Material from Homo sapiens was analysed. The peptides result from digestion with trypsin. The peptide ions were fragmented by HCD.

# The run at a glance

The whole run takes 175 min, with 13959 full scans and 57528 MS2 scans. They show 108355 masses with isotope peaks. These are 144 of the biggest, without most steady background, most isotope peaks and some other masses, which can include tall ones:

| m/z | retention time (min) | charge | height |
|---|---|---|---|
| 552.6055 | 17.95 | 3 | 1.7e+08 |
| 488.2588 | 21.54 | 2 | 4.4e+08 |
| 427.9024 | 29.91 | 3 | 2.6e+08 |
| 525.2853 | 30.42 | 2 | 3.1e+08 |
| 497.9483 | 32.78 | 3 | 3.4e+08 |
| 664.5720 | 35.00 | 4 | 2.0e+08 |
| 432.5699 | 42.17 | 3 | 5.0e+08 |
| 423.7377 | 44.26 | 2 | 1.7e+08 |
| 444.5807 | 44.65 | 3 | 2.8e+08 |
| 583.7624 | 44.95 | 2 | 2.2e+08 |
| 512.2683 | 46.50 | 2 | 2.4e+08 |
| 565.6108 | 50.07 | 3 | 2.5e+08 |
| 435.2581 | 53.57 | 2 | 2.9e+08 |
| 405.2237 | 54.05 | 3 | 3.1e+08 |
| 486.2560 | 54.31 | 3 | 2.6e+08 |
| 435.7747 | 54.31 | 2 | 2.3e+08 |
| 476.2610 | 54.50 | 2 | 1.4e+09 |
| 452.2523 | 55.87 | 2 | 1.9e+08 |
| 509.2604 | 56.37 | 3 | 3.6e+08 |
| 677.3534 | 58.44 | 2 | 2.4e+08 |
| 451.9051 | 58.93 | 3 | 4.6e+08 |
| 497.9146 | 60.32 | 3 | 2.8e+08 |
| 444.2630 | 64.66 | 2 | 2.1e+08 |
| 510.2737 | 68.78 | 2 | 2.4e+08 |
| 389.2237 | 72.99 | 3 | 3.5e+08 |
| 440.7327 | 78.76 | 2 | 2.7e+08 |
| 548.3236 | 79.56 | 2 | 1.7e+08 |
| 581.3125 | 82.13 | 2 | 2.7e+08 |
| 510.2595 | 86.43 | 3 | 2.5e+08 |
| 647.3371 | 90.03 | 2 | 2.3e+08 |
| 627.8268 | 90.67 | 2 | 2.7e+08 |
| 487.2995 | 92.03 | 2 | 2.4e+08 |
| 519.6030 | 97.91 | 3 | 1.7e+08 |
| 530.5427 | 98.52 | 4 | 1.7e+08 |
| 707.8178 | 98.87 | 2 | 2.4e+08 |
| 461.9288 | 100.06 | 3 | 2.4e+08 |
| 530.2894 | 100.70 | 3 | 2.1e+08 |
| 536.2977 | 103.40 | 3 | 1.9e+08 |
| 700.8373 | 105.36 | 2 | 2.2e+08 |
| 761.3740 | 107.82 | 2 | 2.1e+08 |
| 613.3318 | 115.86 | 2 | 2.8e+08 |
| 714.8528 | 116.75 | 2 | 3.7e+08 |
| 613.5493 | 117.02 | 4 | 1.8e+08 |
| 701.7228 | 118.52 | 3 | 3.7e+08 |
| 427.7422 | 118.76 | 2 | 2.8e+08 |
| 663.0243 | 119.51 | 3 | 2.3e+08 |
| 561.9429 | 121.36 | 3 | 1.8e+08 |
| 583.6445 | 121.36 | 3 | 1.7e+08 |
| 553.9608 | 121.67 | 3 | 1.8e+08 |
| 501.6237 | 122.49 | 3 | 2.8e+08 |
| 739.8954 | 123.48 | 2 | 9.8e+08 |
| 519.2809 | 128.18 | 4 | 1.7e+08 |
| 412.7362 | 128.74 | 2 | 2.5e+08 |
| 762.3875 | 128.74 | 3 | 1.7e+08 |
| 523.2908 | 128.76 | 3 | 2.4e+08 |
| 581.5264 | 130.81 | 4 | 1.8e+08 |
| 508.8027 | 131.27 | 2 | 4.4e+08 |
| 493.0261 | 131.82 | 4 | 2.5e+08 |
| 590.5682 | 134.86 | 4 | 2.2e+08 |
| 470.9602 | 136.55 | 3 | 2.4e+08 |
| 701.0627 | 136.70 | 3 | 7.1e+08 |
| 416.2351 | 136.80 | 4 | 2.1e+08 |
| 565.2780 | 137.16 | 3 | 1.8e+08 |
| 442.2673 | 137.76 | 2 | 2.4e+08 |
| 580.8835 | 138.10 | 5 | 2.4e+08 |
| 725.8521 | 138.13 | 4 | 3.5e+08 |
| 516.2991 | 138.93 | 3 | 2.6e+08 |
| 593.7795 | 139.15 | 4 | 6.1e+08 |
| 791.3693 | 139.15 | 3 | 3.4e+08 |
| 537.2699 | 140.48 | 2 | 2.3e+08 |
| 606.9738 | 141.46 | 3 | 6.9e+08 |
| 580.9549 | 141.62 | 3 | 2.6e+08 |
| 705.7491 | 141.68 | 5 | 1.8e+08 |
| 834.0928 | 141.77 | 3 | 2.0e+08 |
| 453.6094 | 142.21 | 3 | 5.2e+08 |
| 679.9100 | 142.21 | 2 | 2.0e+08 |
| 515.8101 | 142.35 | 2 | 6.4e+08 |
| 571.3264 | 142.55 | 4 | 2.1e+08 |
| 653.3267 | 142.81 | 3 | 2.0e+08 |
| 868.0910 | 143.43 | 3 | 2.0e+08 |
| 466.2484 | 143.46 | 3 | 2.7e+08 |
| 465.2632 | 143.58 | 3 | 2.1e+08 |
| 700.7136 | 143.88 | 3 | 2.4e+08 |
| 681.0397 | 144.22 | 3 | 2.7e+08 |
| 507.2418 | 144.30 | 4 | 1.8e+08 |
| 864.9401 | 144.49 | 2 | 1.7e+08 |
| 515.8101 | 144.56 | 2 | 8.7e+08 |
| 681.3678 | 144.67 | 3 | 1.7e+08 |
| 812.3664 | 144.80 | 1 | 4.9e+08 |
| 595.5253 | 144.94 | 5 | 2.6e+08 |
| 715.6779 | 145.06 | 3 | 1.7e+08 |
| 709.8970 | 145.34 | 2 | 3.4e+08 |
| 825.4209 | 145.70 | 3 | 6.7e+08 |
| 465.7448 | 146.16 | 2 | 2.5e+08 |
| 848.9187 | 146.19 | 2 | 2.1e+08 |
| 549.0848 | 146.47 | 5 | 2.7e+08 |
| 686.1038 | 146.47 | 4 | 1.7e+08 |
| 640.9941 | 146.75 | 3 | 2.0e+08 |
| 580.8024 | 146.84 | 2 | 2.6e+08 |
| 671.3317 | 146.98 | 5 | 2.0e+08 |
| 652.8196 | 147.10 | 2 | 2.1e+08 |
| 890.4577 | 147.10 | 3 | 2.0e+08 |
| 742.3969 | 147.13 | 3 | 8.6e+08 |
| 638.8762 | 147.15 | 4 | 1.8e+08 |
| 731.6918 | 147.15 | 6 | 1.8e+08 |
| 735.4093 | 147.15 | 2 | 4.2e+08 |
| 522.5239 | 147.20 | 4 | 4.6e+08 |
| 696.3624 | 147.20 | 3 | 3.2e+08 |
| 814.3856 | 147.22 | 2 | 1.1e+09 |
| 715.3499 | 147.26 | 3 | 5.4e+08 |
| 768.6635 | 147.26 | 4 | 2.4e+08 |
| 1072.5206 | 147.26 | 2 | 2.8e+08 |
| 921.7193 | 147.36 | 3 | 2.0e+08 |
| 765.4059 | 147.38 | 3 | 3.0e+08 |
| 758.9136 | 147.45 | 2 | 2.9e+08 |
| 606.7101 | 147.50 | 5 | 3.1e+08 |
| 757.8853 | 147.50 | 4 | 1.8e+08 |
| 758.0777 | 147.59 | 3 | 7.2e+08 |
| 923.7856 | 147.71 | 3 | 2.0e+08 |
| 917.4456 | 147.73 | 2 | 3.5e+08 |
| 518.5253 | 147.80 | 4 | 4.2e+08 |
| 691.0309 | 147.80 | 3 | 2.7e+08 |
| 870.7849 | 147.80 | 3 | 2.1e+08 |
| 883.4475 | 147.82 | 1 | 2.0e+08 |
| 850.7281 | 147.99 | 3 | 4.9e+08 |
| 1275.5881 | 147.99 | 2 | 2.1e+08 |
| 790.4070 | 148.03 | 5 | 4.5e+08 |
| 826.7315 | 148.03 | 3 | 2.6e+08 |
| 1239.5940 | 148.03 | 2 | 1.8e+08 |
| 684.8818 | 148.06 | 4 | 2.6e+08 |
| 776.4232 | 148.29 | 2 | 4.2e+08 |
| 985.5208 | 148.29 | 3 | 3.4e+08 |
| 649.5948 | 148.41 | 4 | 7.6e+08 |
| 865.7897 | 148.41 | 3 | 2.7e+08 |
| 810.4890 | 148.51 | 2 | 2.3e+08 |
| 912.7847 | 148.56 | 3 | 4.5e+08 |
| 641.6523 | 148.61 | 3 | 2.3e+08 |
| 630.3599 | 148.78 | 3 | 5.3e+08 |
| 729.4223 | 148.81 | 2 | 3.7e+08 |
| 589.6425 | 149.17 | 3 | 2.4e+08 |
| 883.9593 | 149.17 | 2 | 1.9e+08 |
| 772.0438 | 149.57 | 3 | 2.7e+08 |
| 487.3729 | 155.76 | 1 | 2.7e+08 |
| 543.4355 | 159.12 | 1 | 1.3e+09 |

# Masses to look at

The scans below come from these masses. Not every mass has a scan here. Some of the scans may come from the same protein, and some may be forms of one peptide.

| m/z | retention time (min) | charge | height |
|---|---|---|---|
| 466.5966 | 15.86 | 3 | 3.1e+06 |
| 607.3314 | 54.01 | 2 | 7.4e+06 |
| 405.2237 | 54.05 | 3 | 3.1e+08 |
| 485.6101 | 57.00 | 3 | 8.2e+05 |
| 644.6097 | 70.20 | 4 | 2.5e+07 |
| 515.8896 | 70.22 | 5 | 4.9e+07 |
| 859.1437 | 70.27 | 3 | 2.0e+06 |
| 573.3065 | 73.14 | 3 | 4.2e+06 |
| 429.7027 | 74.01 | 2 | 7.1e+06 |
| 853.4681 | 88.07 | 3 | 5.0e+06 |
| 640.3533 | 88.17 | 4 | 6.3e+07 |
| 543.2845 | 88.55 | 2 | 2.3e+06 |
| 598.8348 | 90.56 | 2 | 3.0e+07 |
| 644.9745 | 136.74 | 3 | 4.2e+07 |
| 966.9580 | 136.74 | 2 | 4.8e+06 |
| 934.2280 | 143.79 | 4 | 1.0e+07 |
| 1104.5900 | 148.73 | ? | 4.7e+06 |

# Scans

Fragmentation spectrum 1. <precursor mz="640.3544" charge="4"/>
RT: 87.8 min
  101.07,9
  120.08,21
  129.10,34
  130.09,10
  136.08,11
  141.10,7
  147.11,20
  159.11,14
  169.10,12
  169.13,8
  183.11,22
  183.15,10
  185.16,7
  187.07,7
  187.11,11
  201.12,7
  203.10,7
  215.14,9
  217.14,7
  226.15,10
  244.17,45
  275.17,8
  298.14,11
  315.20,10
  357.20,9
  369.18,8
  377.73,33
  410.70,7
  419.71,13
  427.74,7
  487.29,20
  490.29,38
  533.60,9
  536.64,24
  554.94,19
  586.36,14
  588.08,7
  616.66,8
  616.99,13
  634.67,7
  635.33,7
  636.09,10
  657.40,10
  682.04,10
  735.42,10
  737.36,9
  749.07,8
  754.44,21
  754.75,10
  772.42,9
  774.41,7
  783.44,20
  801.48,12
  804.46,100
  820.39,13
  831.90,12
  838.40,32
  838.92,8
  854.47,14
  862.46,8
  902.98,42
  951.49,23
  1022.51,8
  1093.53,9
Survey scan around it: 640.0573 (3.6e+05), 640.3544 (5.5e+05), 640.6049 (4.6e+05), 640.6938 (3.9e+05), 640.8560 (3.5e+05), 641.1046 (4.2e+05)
ID: [-17.0265]-QVSGPERTIPITREEKPAVTAAPK, 99%
Peak assignments: y15²⁺ = 804.46 | y2 = 244.17 | b16²⁺ = 902.98 | y1-H2O = 129.10 | y8²⁺ = 377.73 | b8 = 838.40 | y15³⁺ = 536.64 | b9 = 951.49 | a2 = 183.11 | y8 = 754.44 | y1 = 147.11 | y5 = 487.29 | y22³⁺ = 783.44 | VS-CO internal = 159.11 | y6 = 586.36 | b8-H2O = 820.39 | b8²⁺ = 419.71 | PA internal = 169.10 | VS internal = 187.11 | b3 = 298.14 | y7 = 657.40 | y1-NH3 = 130.09 | y2-H2O = 226.15 | y20³⁺ = 735.42 | y3 = 315.20 | precursor-NH3⁴⁺ = 636.09 | b7 = 737.36 | b22³⁺ = 772.42 | TI internal = 215.14 | imm(Q) = 101.07 | b7²⁺ = 369.18 | b8-H2O²⁺ = 410.70 | b14²⁺ = 774.41 | b17³⁺ = 634.67 | VT internal = 201.12 | PA-CO internal = 141.10

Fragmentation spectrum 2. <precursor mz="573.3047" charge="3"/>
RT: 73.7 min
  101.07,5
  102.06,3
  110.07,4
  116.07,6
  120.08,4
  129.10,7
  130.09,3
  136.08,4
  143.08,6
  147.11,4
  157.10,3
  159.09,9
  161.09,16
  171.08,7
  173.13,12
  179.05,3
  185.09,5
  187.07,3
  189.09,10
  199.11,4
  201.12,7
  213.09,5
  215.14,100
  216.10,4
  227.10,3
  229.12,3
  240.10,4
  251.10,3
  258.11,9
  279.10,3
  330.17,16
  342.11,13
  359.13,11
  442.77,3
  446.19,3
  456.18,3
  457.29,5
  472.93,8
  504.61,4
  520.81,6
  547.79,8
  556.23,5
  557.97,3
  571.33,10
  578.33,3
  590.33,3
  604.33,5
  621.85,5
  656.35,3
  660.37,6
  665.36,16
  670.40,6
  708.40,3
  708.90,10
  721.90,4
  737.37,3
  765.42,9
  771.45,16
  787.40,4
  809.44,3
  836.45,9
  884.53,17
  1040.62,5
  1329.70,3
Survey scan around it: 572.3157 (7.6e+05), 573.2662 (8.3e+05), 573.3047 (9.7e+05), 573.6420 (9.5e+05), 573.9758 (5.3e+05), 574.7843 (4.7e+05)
ID: TSSLSSDGVLTVNGPRK, 99%
Peak assignments: y8 = 884.53 | a2 = 161.09 | y13²⁺ = 665.36 | y7 = 771.45 | b2 = 189.09 | y5 = 571.33 | y15²⁺ = 765.42 | b3-H2O = 258.11 | b2-H2O = 171.08 | y1-H2O = 129.10 | y6 = 670.40 | y10²⁺ = 520.81 | y12²⁺ = 621.85 | y4 = 457.29 | y10 = 1040.62 | y1 = 147.11 | y14²⁺ = 721.90 | y13-H2O²⁺ = 656.35 | y1-NH3 = 130.09 | y11²⁺ = 578.33 | y13 = 1329.70 | y8²⁺ = 442.77

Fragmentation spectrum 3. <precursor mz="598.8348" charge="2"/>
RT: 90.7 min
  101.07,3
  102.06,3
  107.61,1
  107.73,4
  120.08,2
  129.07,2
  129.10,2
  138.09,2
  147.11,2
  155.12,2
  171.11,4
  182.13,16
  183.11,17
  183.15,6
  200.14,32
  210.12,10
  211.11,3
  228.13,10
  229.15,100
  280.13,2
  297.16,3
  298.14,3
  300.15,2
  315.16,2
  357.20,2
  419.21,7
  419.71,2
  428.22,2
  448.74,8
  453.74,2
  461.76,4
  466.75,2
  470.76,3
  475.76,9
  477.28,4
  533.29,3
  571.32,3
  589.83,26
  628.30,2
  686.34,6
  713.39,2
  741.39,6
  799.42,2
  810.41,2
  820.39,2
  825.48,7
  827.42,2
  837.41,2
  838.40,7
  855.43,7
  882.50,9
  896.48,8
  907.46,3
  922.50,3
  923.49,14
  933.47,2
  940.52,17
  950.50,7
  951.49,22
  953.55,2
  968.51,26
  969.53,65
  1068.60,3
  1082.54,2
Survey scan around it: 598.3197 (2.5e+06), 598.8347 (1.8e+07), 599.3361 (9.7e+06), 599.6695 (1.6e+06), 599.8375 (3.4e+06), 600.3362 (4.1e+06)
ID: QVSGPERTIPI, 99%
Peak assignments: y2 = 229.15 | y9 = 969.53 | a2 = 200.14 | b9 = 968.51 | precursor-H2O²⁺ = 589.83 | b9-NH3 = 951.49 | a9 = 940.52 | b2-H2O = 210.12 | b2 = 228.13 | y8 = 882.50 | b9-H2O²⁺ = 475.76 | y7 = 825.48 | b9-H2O = 950.50 | b8-H2O²⁺ = 419.21 | b8 = 855.43 | b8-NH3 = 838.40 | b3-H2O = 297.16 | b2-NH3 = 211.11 | b3-NH3 = 298.14 | b10²⁺ = 533.29 | a1 = 101.07 | y10 = 1068.60 | imm(E) = 102.06 | b3 = 315.16 | b8²⁺ = 428.22 | b8-H2O = 837.41

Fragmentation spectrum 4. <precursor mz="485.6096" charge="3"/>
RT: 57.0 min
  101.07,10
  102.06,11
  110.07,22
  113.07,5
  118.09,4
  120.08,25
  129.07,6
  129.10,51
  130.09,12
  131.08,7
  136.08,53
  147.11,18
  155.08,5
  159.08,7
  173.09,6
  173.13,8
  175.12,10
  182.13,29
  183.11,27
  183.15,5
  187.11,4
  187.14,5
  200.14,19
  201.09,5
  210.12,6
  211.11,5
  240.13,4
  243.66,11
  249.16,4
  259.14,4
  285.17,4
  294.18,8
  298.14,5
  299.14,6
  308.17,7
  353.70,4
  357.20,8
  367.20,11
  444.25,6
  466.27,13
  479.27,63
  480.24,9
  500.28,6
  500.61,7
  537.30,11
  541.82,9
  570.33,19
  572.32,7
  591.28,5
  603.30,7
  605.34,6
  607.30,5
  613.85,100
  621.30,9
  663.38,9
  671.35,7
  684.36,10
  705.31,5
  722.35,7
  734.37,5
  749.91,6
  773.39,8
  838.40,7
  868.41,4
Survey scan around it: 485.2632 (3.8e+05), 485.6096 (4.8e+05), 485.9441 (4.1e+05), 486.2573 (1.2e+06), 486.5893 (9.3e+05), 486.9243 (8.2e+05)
ID: QVSGPERTIPITR at M+1, 99%
Peak assignments: y11²⁺ = 613.85 | precursor-H2O³⁺ = 479.27 | a2 = 200.14 | y10²⁺ = 570.33 | imm(E) = 102.06 | y4²⁺ = 243.66 | y1 = 175.12 | a1 = 101.07 | y9²⁺ = 541.82 | y12²⁺ = 663.38 | b8-NH3 = 838.40 | b2-H2O = 210.12 | ERTI internal = 500.28 | b3-NH3 = 298.14 | b2-NH3 = 211.11 | y2-NH3 = 259.14

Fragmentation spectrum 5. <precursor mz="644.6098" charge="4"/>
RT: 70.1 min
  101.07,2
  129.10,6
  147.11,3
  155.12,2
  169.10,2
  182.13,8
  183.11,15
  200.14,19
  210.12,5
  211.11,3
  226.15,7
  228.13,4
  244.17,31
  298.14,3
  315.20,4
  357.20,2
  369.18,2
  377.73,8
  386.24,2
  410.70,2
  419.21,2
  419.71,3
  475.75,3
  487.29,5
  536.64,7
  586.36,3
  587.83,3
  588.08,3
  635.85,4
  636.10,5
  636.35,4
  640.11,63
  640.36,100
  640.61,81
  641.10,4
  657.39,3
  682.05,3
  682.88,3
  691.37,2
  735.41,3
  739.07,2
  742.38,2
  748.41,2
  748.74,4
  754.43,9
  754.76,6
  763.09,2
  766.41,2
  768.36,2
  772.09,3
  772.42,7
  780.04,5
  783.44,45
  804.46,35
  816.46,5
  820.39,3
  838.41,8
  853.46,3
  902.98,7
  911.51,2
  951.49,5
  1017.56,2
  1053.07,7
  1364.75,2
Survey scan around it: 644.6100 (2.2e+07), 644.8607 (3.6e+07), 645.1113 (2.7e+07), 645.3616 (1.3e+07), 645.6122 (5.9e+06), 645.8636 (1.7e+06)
Against scan 1, the neutral mass is about 17.02 Da heavier. Shared peaks include scan 1's y5, y6, y7, y8²⁺, y15²⁺, y15³⁺, y20³⁺ and y22³⁺.
ID: QVSGPERTIPITREEKPAVTAAPK, 99%
Peak assignments: b12²⁺ = 640.36 | precursor-H2O⁴⁺ = 640.11 | y22³⁺ = 783.44 | y15²⁺ = 804.46 | y2 = 244.17 | a2 = 200.14 | b8-NH3 = 838.41 | y8²⁺ = 377.73 | b16-NH3²⁺ = 902.98 | y15³⁺ = 536.64 | y2-H2O = 226.15 | y1-H2O = 129.10 | b9-NH3 = 951.49 | y23³⁺ = 816.46 | b2-H2O = 210.12 | y5 = 487.29 | b2 = 228.13 | y3 = 315.20 | b9-H2O²⁺ = 475.75 | y20³⁺ = 735.41 | b8-NH3²⁺ = 419.71 | b3-NH3 = 298.14 | y6 = 586.36 | y22⁴⁺ = 587.83 | b2-NH3 = 211.11 | y22⁴⁺ 13C = 588.08 | y7 = 657.39 | y1 = 147.11 | a1 = 101.07 | b8-H2O²⁺ = 419.21 | PA internal = 169.10 | b7-NH3²⁺ = 369.18 | y4 = 386.24

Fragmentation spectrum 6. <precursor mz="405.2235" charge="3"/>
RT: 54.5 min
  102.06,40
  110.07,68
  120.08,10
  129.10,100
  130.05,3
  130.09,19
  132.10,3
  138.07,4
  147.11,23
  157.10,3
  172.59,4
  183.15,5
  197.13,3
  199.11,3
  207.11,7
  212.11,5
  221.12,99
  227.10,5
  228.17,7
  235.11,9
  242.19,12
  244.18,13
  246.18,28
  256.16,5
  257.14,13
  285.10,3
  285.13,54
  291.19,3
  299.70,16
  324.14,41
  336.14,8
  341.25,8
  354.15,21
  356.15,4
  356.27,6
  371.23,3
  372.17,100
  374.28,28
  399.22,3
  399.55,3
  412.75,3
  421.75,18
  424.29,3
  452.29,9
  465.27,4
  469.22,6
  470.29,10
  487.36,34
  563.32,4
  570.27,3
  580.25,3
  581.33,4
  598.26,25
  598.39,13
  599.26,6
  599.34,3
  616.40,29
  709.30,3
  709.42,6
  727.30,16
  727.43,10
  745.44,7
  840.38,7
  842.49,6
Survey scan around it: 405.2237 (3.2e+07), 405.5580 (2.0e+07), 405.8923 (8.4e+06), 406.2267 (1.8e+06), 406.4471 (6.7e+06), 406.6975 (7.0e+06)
ID: HFSPEELKVK, 99%
Peak assignments: y1-H2O = 129.10 | b3 = 372.17 | imm(H) = 110.07 | b2 = 285.13 | imm(E) = 102.06 | y4 = 487.36 | y5 = 616.40 | y2 = 246.18 | y3 = 374.28 | b5 = 598.26 | y1 = 147.11 | b3-H2O = 354.15 | y1-NH3 = 130.09 | y7²⁺ = 421.75 | b6 = 727.30 | y5-H2O²⁺ = 299.70 | y4²⁺ = 244.18 | y5-H2O = 598.39 | a2 = 257.14 | LK internal = 242.19 | imm(F) = 120.08 | ELKV internal = 470.29 | y6-H2O = 727.43 | b4²⁺ = 235.11 | LKV internal = 341.25 | y6 = 745.44 | y2-H2O = 228.17 | b7 = 840.38 | b4 = 469.22 | y3-H2O = 356.27 | y7 = 842.49 | PE internal = 227.10 | y8²⁺ = 465.27 | PEE internal = 356.15 | precursor-NH3³⁺ = 399.55 | ELK internal = 371.23 | precursor-H2O³⁺ = 399.22 | y7-H2O²⁺ = 412.75 | PE-CO internal = 199.11 | b6-H2O = 709.30 | a5 = 570.27 | b5-H2O = 580.25

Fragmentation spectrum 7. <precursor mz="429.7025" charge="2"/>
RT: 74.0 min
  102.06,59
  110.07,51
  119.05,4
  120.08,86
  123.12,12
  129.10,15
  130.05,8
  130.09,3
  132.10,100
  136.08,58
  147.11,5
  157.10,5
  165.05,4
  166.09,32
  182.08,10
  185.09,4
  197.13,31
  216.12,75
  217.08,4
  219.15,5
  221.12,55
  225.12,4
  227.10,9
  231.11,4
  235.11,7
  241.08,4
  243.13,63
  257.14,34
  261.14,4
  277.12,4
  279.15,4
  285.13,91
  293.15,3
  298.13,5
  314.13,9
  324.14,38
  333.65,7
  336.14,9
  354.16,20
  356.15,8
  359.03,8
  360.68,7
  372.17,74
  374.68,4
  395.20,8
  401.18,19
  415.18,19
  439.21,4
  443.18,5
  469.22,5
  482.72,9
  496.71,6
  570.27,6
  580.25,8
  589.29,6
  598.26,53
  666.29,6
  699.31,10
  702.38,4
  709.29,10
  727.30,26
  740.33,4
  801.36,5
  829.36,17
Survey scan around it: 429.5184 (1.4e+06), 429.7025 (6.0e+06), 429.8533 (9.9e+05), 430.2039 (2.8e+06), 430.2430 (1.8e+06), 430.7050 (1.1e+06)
Relative to scan 6, this peptide measures about 355.26 Da lighter. Recurring here: that scan's b2, b3, b4, b4²⁺, b5 and b6. Shifted by that mass: scan 6's y4 to 132.10 (y1 here), y5 to 261.14 (y2 here).
ID: HFSPEEL, 95%
Peak assignments: y1 = 132.10 | b2 = 285.13 | imm(F) = 120.08 | b3 = 372.17 | y2-H2O = 243.13 | imm(E) = 102.06 | b5 = 598.26 | imm(H) = 110.07 | a2 = 257.14 | b6 = 727.30 | b3-H2O = 354.16 | a6 = 699.31 | b6-H2O = 709.29 | PE internal = 227.10 | SPE internal = 314.13 | b5-H2O = 580.25 | PEE internal = 356.15 | b4²⁺ = 235.11 | a5 = 570.27 | SPEE internal = 443.18 | SP-CO internal = 157.10 | b4 = 469.22 | y2 = 261.14 | SP internal = 185.09

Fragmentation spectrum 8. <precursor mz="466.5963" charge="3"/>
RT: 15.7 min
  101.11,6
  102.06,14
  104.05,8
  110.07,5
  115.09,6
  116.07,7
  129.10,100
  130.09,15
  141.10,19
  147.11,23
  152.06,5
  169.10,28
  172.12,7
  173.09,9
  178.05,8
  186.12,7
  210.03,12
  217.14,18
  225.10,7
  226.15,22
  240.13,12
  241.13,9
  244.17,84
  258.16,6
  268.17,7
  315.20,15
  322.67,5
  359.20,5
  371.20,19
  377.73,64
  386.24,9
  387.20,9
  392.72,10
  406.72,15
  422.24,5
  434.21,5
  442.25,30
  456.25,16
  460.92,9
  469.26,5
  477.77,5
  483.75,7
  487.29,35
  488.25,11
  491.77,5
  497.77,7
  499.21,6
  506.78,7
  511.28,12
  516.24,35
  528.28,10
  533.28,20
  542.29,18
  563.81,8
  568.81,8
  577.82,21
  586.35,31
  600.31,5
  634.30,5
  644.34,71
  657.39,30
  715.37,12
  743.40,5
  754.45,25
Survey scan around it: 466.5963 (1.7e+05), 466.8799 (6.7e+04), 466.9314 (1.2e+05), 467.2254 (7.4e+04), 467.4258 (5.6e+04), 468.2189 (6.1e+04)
Relative to scan 5, this peptide measures about 1177.64 Da lighter. Recurring here: scan 5's y1, y2, y3, y4, y5, y6, y7 and y8²⁺.
ID: TREEKPAVTAAPK, 99%
Peak assignments: y1-H2O = 129.10 | y2 = 244.17 | b5 = 644.34 | y8²⁺ = 377.73 | b4 = 516.24 | y5 = 487.29 | y6 = 586.35 | y7 = 657.39 | PA internal = 169.10 | y8 = 754.45 | y1 = 147.11 | y2-H2O = 226.15 | b6²⁺ = 371.20 | PA-CO internal = 141.10 | b10²⁺ = 542.29 | b8²⁺ = 456.25 | b7²⁺ = 406.72 | y1-NH3 = 130.09 | y3 = 315.20 | imm(E) = 102.06 | AAP internal = 240.13 | PAVTAA internal = 511.28 | a4 = 488.25 | b3 = 387.20 | precursor-NH3³⁺ = 460.92 | TA internal = 173.09 | b2-NH3 = 241.13 | y4 = 386.24 | b11-H2O²⁺ = 568.81 | b9²⁺ = 506.78 | PAV internal = 268.17 | b9-H2O²⁺ = 497.77 | b2 = 258.16 | imm(K) = 101.11 | b4-NH3 = 499.21 | b5²⁺ = 322.67 | a3 = 359.20

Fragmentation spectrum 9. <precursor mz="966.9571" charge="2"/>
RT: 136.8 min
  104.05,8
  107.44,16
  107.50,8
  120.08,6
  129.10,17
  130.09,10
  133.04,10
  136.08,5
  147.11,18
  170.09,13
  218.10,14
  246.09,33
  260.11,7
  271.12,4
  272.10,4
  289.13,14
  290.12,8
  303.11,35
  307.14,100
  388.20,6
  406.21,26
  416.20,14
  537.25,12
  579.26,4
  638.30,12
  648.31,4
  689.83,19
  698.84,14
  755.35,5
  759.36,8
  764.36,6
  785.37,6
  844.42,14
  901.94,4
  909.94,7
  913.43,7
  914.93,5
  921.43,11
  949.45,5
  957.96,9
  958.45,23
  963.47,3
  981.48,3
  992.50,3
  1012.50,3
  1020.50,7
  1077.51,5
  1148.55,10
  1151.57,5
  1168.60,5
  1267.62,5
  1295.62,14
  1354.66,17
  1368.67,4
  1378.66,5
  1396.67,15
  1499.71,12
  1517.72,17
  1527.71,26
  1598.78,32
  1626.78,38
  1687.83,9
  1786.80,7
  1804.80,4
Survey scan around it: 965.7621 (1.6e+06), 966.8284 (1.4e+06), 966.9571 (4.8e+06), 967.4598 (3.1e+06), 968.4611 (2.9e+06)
ID: NMGLYGERVGAFTMVC[+57.0215]K, 99%
Peak assignments: y2 = 307.14 | b15 = 1626.78 | b3 = 303.11 | b2 = 246.09 | a15 = 1598.78 | b14 = 1527.71 | y3 = 406.21 | precursor-NH3²⁺ = 958.45 | b13-H2O²⁺ = 689.83 | y1 = 147.11 | y12 = 1354.66 | y13 = 1517.72 | y1-H2O = 129.10 | b13 = 1396.67 | b4 = 416.20 | a2 = 218.10 | b13²⁺ = 698.84 | y2-H2O = 289.13 | b12 = 1295.62 | y15²⁺ = 844.42 | y13-H2O = 1499.71 | y5 = 638.30 | y4 = 537.25 | b8 = 921.43 | y1-NH3 = 130.09 | imm(C(cam)) = 133.04 | b11 = 1148.55 | precursor-H2O²⁺ = 957.96 | y15 = 1687.83 | y2-NH3 = 290.12 | y13²⁺ = 759.36 | imm(M) = 104.05 | y16²⁺ = 909.94 | y8 = 913.43 | b16 = 1786.80 | b9 = 1020.50 | VC[+57.0215] internal = 260.11 | imm(F) = 120.08 | y6 = 785.37 | y3-H2O = 388.20 | b14²⁺ = 764.36 | b10 = 1077.51 | imm(Y) = 136.08 | a12 = 1267.62 | y10-NH3 = 1151.57 | b13-H2O = 1378.66 | y10 = 1168.60 | b14-H2O²⁺ = 755.35 | b12²⁺ = 648.31 | b5 = 579.26 | a13 = 1368.67 | y9 = 1012.50 | a9 = 992.50

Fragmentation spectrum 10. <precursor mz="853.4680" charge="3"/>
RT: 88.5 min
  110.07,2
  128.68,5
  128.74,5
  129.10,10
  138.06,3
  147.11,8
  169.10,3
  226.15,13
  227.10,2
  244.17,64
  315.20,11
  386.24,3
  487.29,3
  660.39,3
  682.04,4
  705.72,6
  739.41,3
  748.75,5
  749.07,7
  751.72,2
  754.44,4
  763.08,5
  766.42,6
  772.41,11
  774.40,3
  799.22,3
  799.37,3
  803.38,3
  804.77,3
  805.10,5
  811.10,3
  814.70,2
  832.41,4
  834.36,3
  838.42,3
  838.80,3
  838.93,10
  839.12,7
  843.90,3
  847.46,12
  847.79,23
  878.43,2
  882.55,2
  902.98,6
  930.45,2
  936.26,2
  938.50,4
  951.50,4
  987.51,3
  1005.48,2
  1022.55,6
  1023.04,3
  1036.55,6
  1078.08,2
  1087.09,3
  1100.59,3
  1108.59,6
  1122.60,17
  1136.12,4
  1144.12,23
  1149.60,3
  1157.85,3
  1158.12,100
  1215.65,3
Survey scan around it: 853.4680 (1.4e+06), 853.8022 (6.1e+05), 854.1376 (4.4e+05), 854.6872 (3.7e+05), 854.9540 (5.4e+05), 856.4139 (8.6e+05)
The same neutral mass as scan 1, at another charge. The peaks in common include scan 1's b9, b14²⁺, b16²⁺, y1, y2, y3, y5 and y8.
ID: [-17.0265]-QVSGPERTIPITREEKPAVTAAPK, 90%
Peak assignments: b22²⁺ = 1158.12 | y2 = 244.17 | precursor-NH3³⁺ = 847.79 | b21²⁺ = 1122.60 | y2-H2O = 226.15 | precursor-H2O³⁺ = 847.46 | y3 = 315.20 | y1-H2O = 129.10 | b15²⁺ = 838.93 | y1 = 147.11 | b19²⁺ = 1036.55 | b16²⁺ = 902.98 | b9 = 951.50 | y8 = 754.44 | b20²⁺ = 1087.09 | b22-NH3²⁺ = 1149.60 | PA internal = 169.10 | y5 = 487.29 | y4 = 386.24 | b8 = 838.42 | b14²⁺ = 774.40 | y9 = 882.55 | b20-H2O²⁺ = 1078.08 | PE internal = 227.10

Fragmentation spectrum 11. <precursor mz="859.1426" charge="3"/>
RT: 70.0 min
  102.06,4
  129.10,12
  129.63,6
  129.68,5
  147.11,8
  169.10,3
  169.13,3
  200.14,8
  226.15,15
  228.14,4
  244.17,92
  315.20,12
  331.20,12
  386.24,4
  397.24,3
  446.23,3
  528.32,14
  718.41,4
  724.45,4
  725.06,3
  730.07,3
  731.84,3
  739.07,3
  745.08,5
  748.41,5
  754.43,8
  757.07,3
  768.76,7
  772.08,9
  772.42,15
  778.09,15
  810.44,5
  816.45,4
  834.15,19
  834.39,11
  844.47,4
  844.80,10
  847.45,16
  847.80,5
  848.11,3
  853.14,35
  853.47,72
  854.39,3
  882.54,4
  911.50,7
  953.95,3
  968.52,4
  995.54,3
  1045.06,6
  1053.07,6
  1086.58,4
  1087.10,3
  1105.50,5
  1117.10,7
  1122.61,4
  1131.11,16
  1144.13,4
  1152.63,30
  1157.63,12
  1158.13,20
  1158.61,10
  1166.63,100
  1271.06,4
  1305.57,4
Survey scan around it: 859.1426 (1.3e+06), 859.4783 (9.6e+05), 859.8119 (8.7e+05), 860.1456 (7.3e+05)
The same neutral mass as scan 5, at another charge and at about the same time. Recurring here: scan 5's b2, y1, y2, y3 and y4.
ID: QVSGPERTIPITREEKPAVTAAPK, 90%
Peak assignments: b22²⁺ = 1166.63 | y2 = 244.17 | precursor-NH3³⁺ = 853.47 | precursor-H2O³⁺ = 853.14 | b22-NH3²⁺ = 1158.13 | b15²⁺ = 847.45 | b21²⁺ = 1131.11 | y2-H2O = 226.15 | y1-H2O = 129.10 | b22-H2O²⁺ = 1157.63 | y3 = 315.20 | y8 = 754.43 | y1 = 147.11 | a2 = 200.14 | b16²⁺ = 911.50 | b19²⁺ = 1045.06 | b2 = 228.14 | b9 = 968.52 | b20-H2O²⁺ = 1086.58 | b13²⁺ = 718.41 | y11-H2O = 1122.61 | y4 = 386.24 | imm(E) = 102.06 | y9 = 882.54 | b18²⁺ = 995.54 | b20-NH3²⁺ = 1087.10 | PA internal = 169.10

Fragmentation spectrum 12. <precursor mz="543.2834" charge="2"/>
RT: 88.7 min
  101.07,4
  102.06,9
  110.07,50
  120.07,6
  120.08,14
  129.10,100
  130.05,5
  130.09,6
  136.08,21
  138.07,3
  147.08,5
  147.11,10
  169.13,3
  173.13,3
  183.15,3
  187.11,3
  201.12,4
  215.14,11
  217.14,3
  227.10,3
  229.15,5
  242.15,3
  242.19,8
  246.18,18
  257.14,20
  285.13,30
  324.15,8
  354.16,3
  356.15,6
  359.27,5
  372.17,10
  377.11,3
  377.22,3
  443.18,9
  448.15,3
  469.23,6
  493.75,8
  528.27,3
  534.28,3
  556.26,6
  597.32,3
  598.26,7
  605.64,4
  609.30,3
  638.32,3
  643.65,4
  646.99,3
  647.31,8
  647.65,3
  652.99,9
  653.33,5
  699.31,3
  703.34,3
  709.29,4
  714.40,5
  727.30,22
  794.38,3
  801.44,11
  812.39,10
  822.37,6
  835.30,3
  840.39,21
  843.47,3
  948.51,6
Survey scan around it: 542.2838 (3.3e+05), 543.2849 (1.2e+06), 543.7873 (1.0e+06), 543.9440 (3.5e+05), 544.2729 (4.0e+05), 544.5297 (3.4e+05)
Against scan 6, the neutral mass is about 128.10 Da lighter. The peaks in common include that scan's b2, b3, b5, b6 and b7. Shifted by that mass: that scan's y3 to 246.18 (y2 here), y4 to 359.27 (y3 here), y7 to 714.40 (y6 here).
ID: HFSPEELKV, 99%
Peak assignments: imm(H) = 110.07 | b2 = 285.13 | b6 = 727.30 | b7 = 840.39 | a2 = 257.14 | y2 = 246.18 | imm(F) = 120.08 | y7 = 801.44 | a7 = 812.39 | b3 = 372.17 | imm(E) = 102.06 | SPEE internal = 443.18 | LK internal = 242.19 | b5 = 598.26 | b7-H2O = 822.37 | y8 = 948.51 | PEE internal = 356.15 | PEEL internal = 469.23 | y3 = 359.27 | y6 = 714.40 | y2-NH3 = 229.15 | b6-H2O = 709.29 | b3-H2O = 354.16 | precursor-H2O²⁺ = 534.28 | PE internal = 227.10 | PEELK internal = 597.32 | a6 = 699.31

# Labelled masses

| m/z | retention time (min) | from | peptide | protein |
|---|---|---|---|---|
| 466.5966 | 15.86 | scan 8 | TREEKPAVTAAPK | CRYAB |
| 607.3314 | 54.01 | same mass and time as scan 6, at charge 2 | HFSPEELKVK | CRYAB |
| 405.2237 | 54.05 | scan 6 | HFSPEELKVK | CRYAB |
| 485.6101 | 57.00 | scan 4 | QVSGPERTIPITR at M+1 | CRYAB |
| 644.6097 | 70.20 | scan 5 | QVSGPERTIPITREEKPAVTAAPK | CRYAB |
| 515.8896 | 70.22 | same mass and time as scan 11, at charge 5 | QVSGPERTIPITREEKPAVTAAPK | CRYAB |
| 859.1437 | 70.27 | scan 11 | QVSGPERTIPITREEKPAVTAAPK | CRYAB |
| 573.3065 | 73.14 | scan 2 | TSSLSSDGVLTVNGPRK | CRYAB |
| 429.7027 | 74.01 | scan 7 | HFSPEEL | CRYAB (or a close relative) |
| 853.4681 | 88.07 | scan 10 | [-17.0265]-QVSGPERTIPITREEKPAVTAAPK | CRYAB |
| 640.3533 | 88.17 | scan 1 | [-17.0265]-QVSGPERTIPITREEKPAVTAAPK | CRYAB |
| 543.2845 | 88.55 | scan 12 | HFSPEELKV | CRYAB |
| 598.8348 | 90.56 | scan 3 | QVSGPERTIPI | CRYAB |
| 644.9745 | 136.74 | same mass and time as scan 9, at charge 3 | NMGLYGERVGAFTMVC[+57.0215]K | GOT2 |
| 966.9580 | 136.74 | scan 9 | NMGLYGERVGAFTMVC[+57.0215]K | GOT2 |
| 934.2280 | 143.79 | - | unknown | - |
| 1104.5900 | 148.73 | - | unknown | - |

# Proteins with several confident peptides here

- Scans 1, 2, 3, 4, 5, 6, 7, 8, 10, 11 and 12: 8 peptides of Alpha-crystallin B chain (CRYAB, P02511). These scans cover residues 83-92 and 134-174 of its 175 residues. 1 of the peptides could also come from a close relative.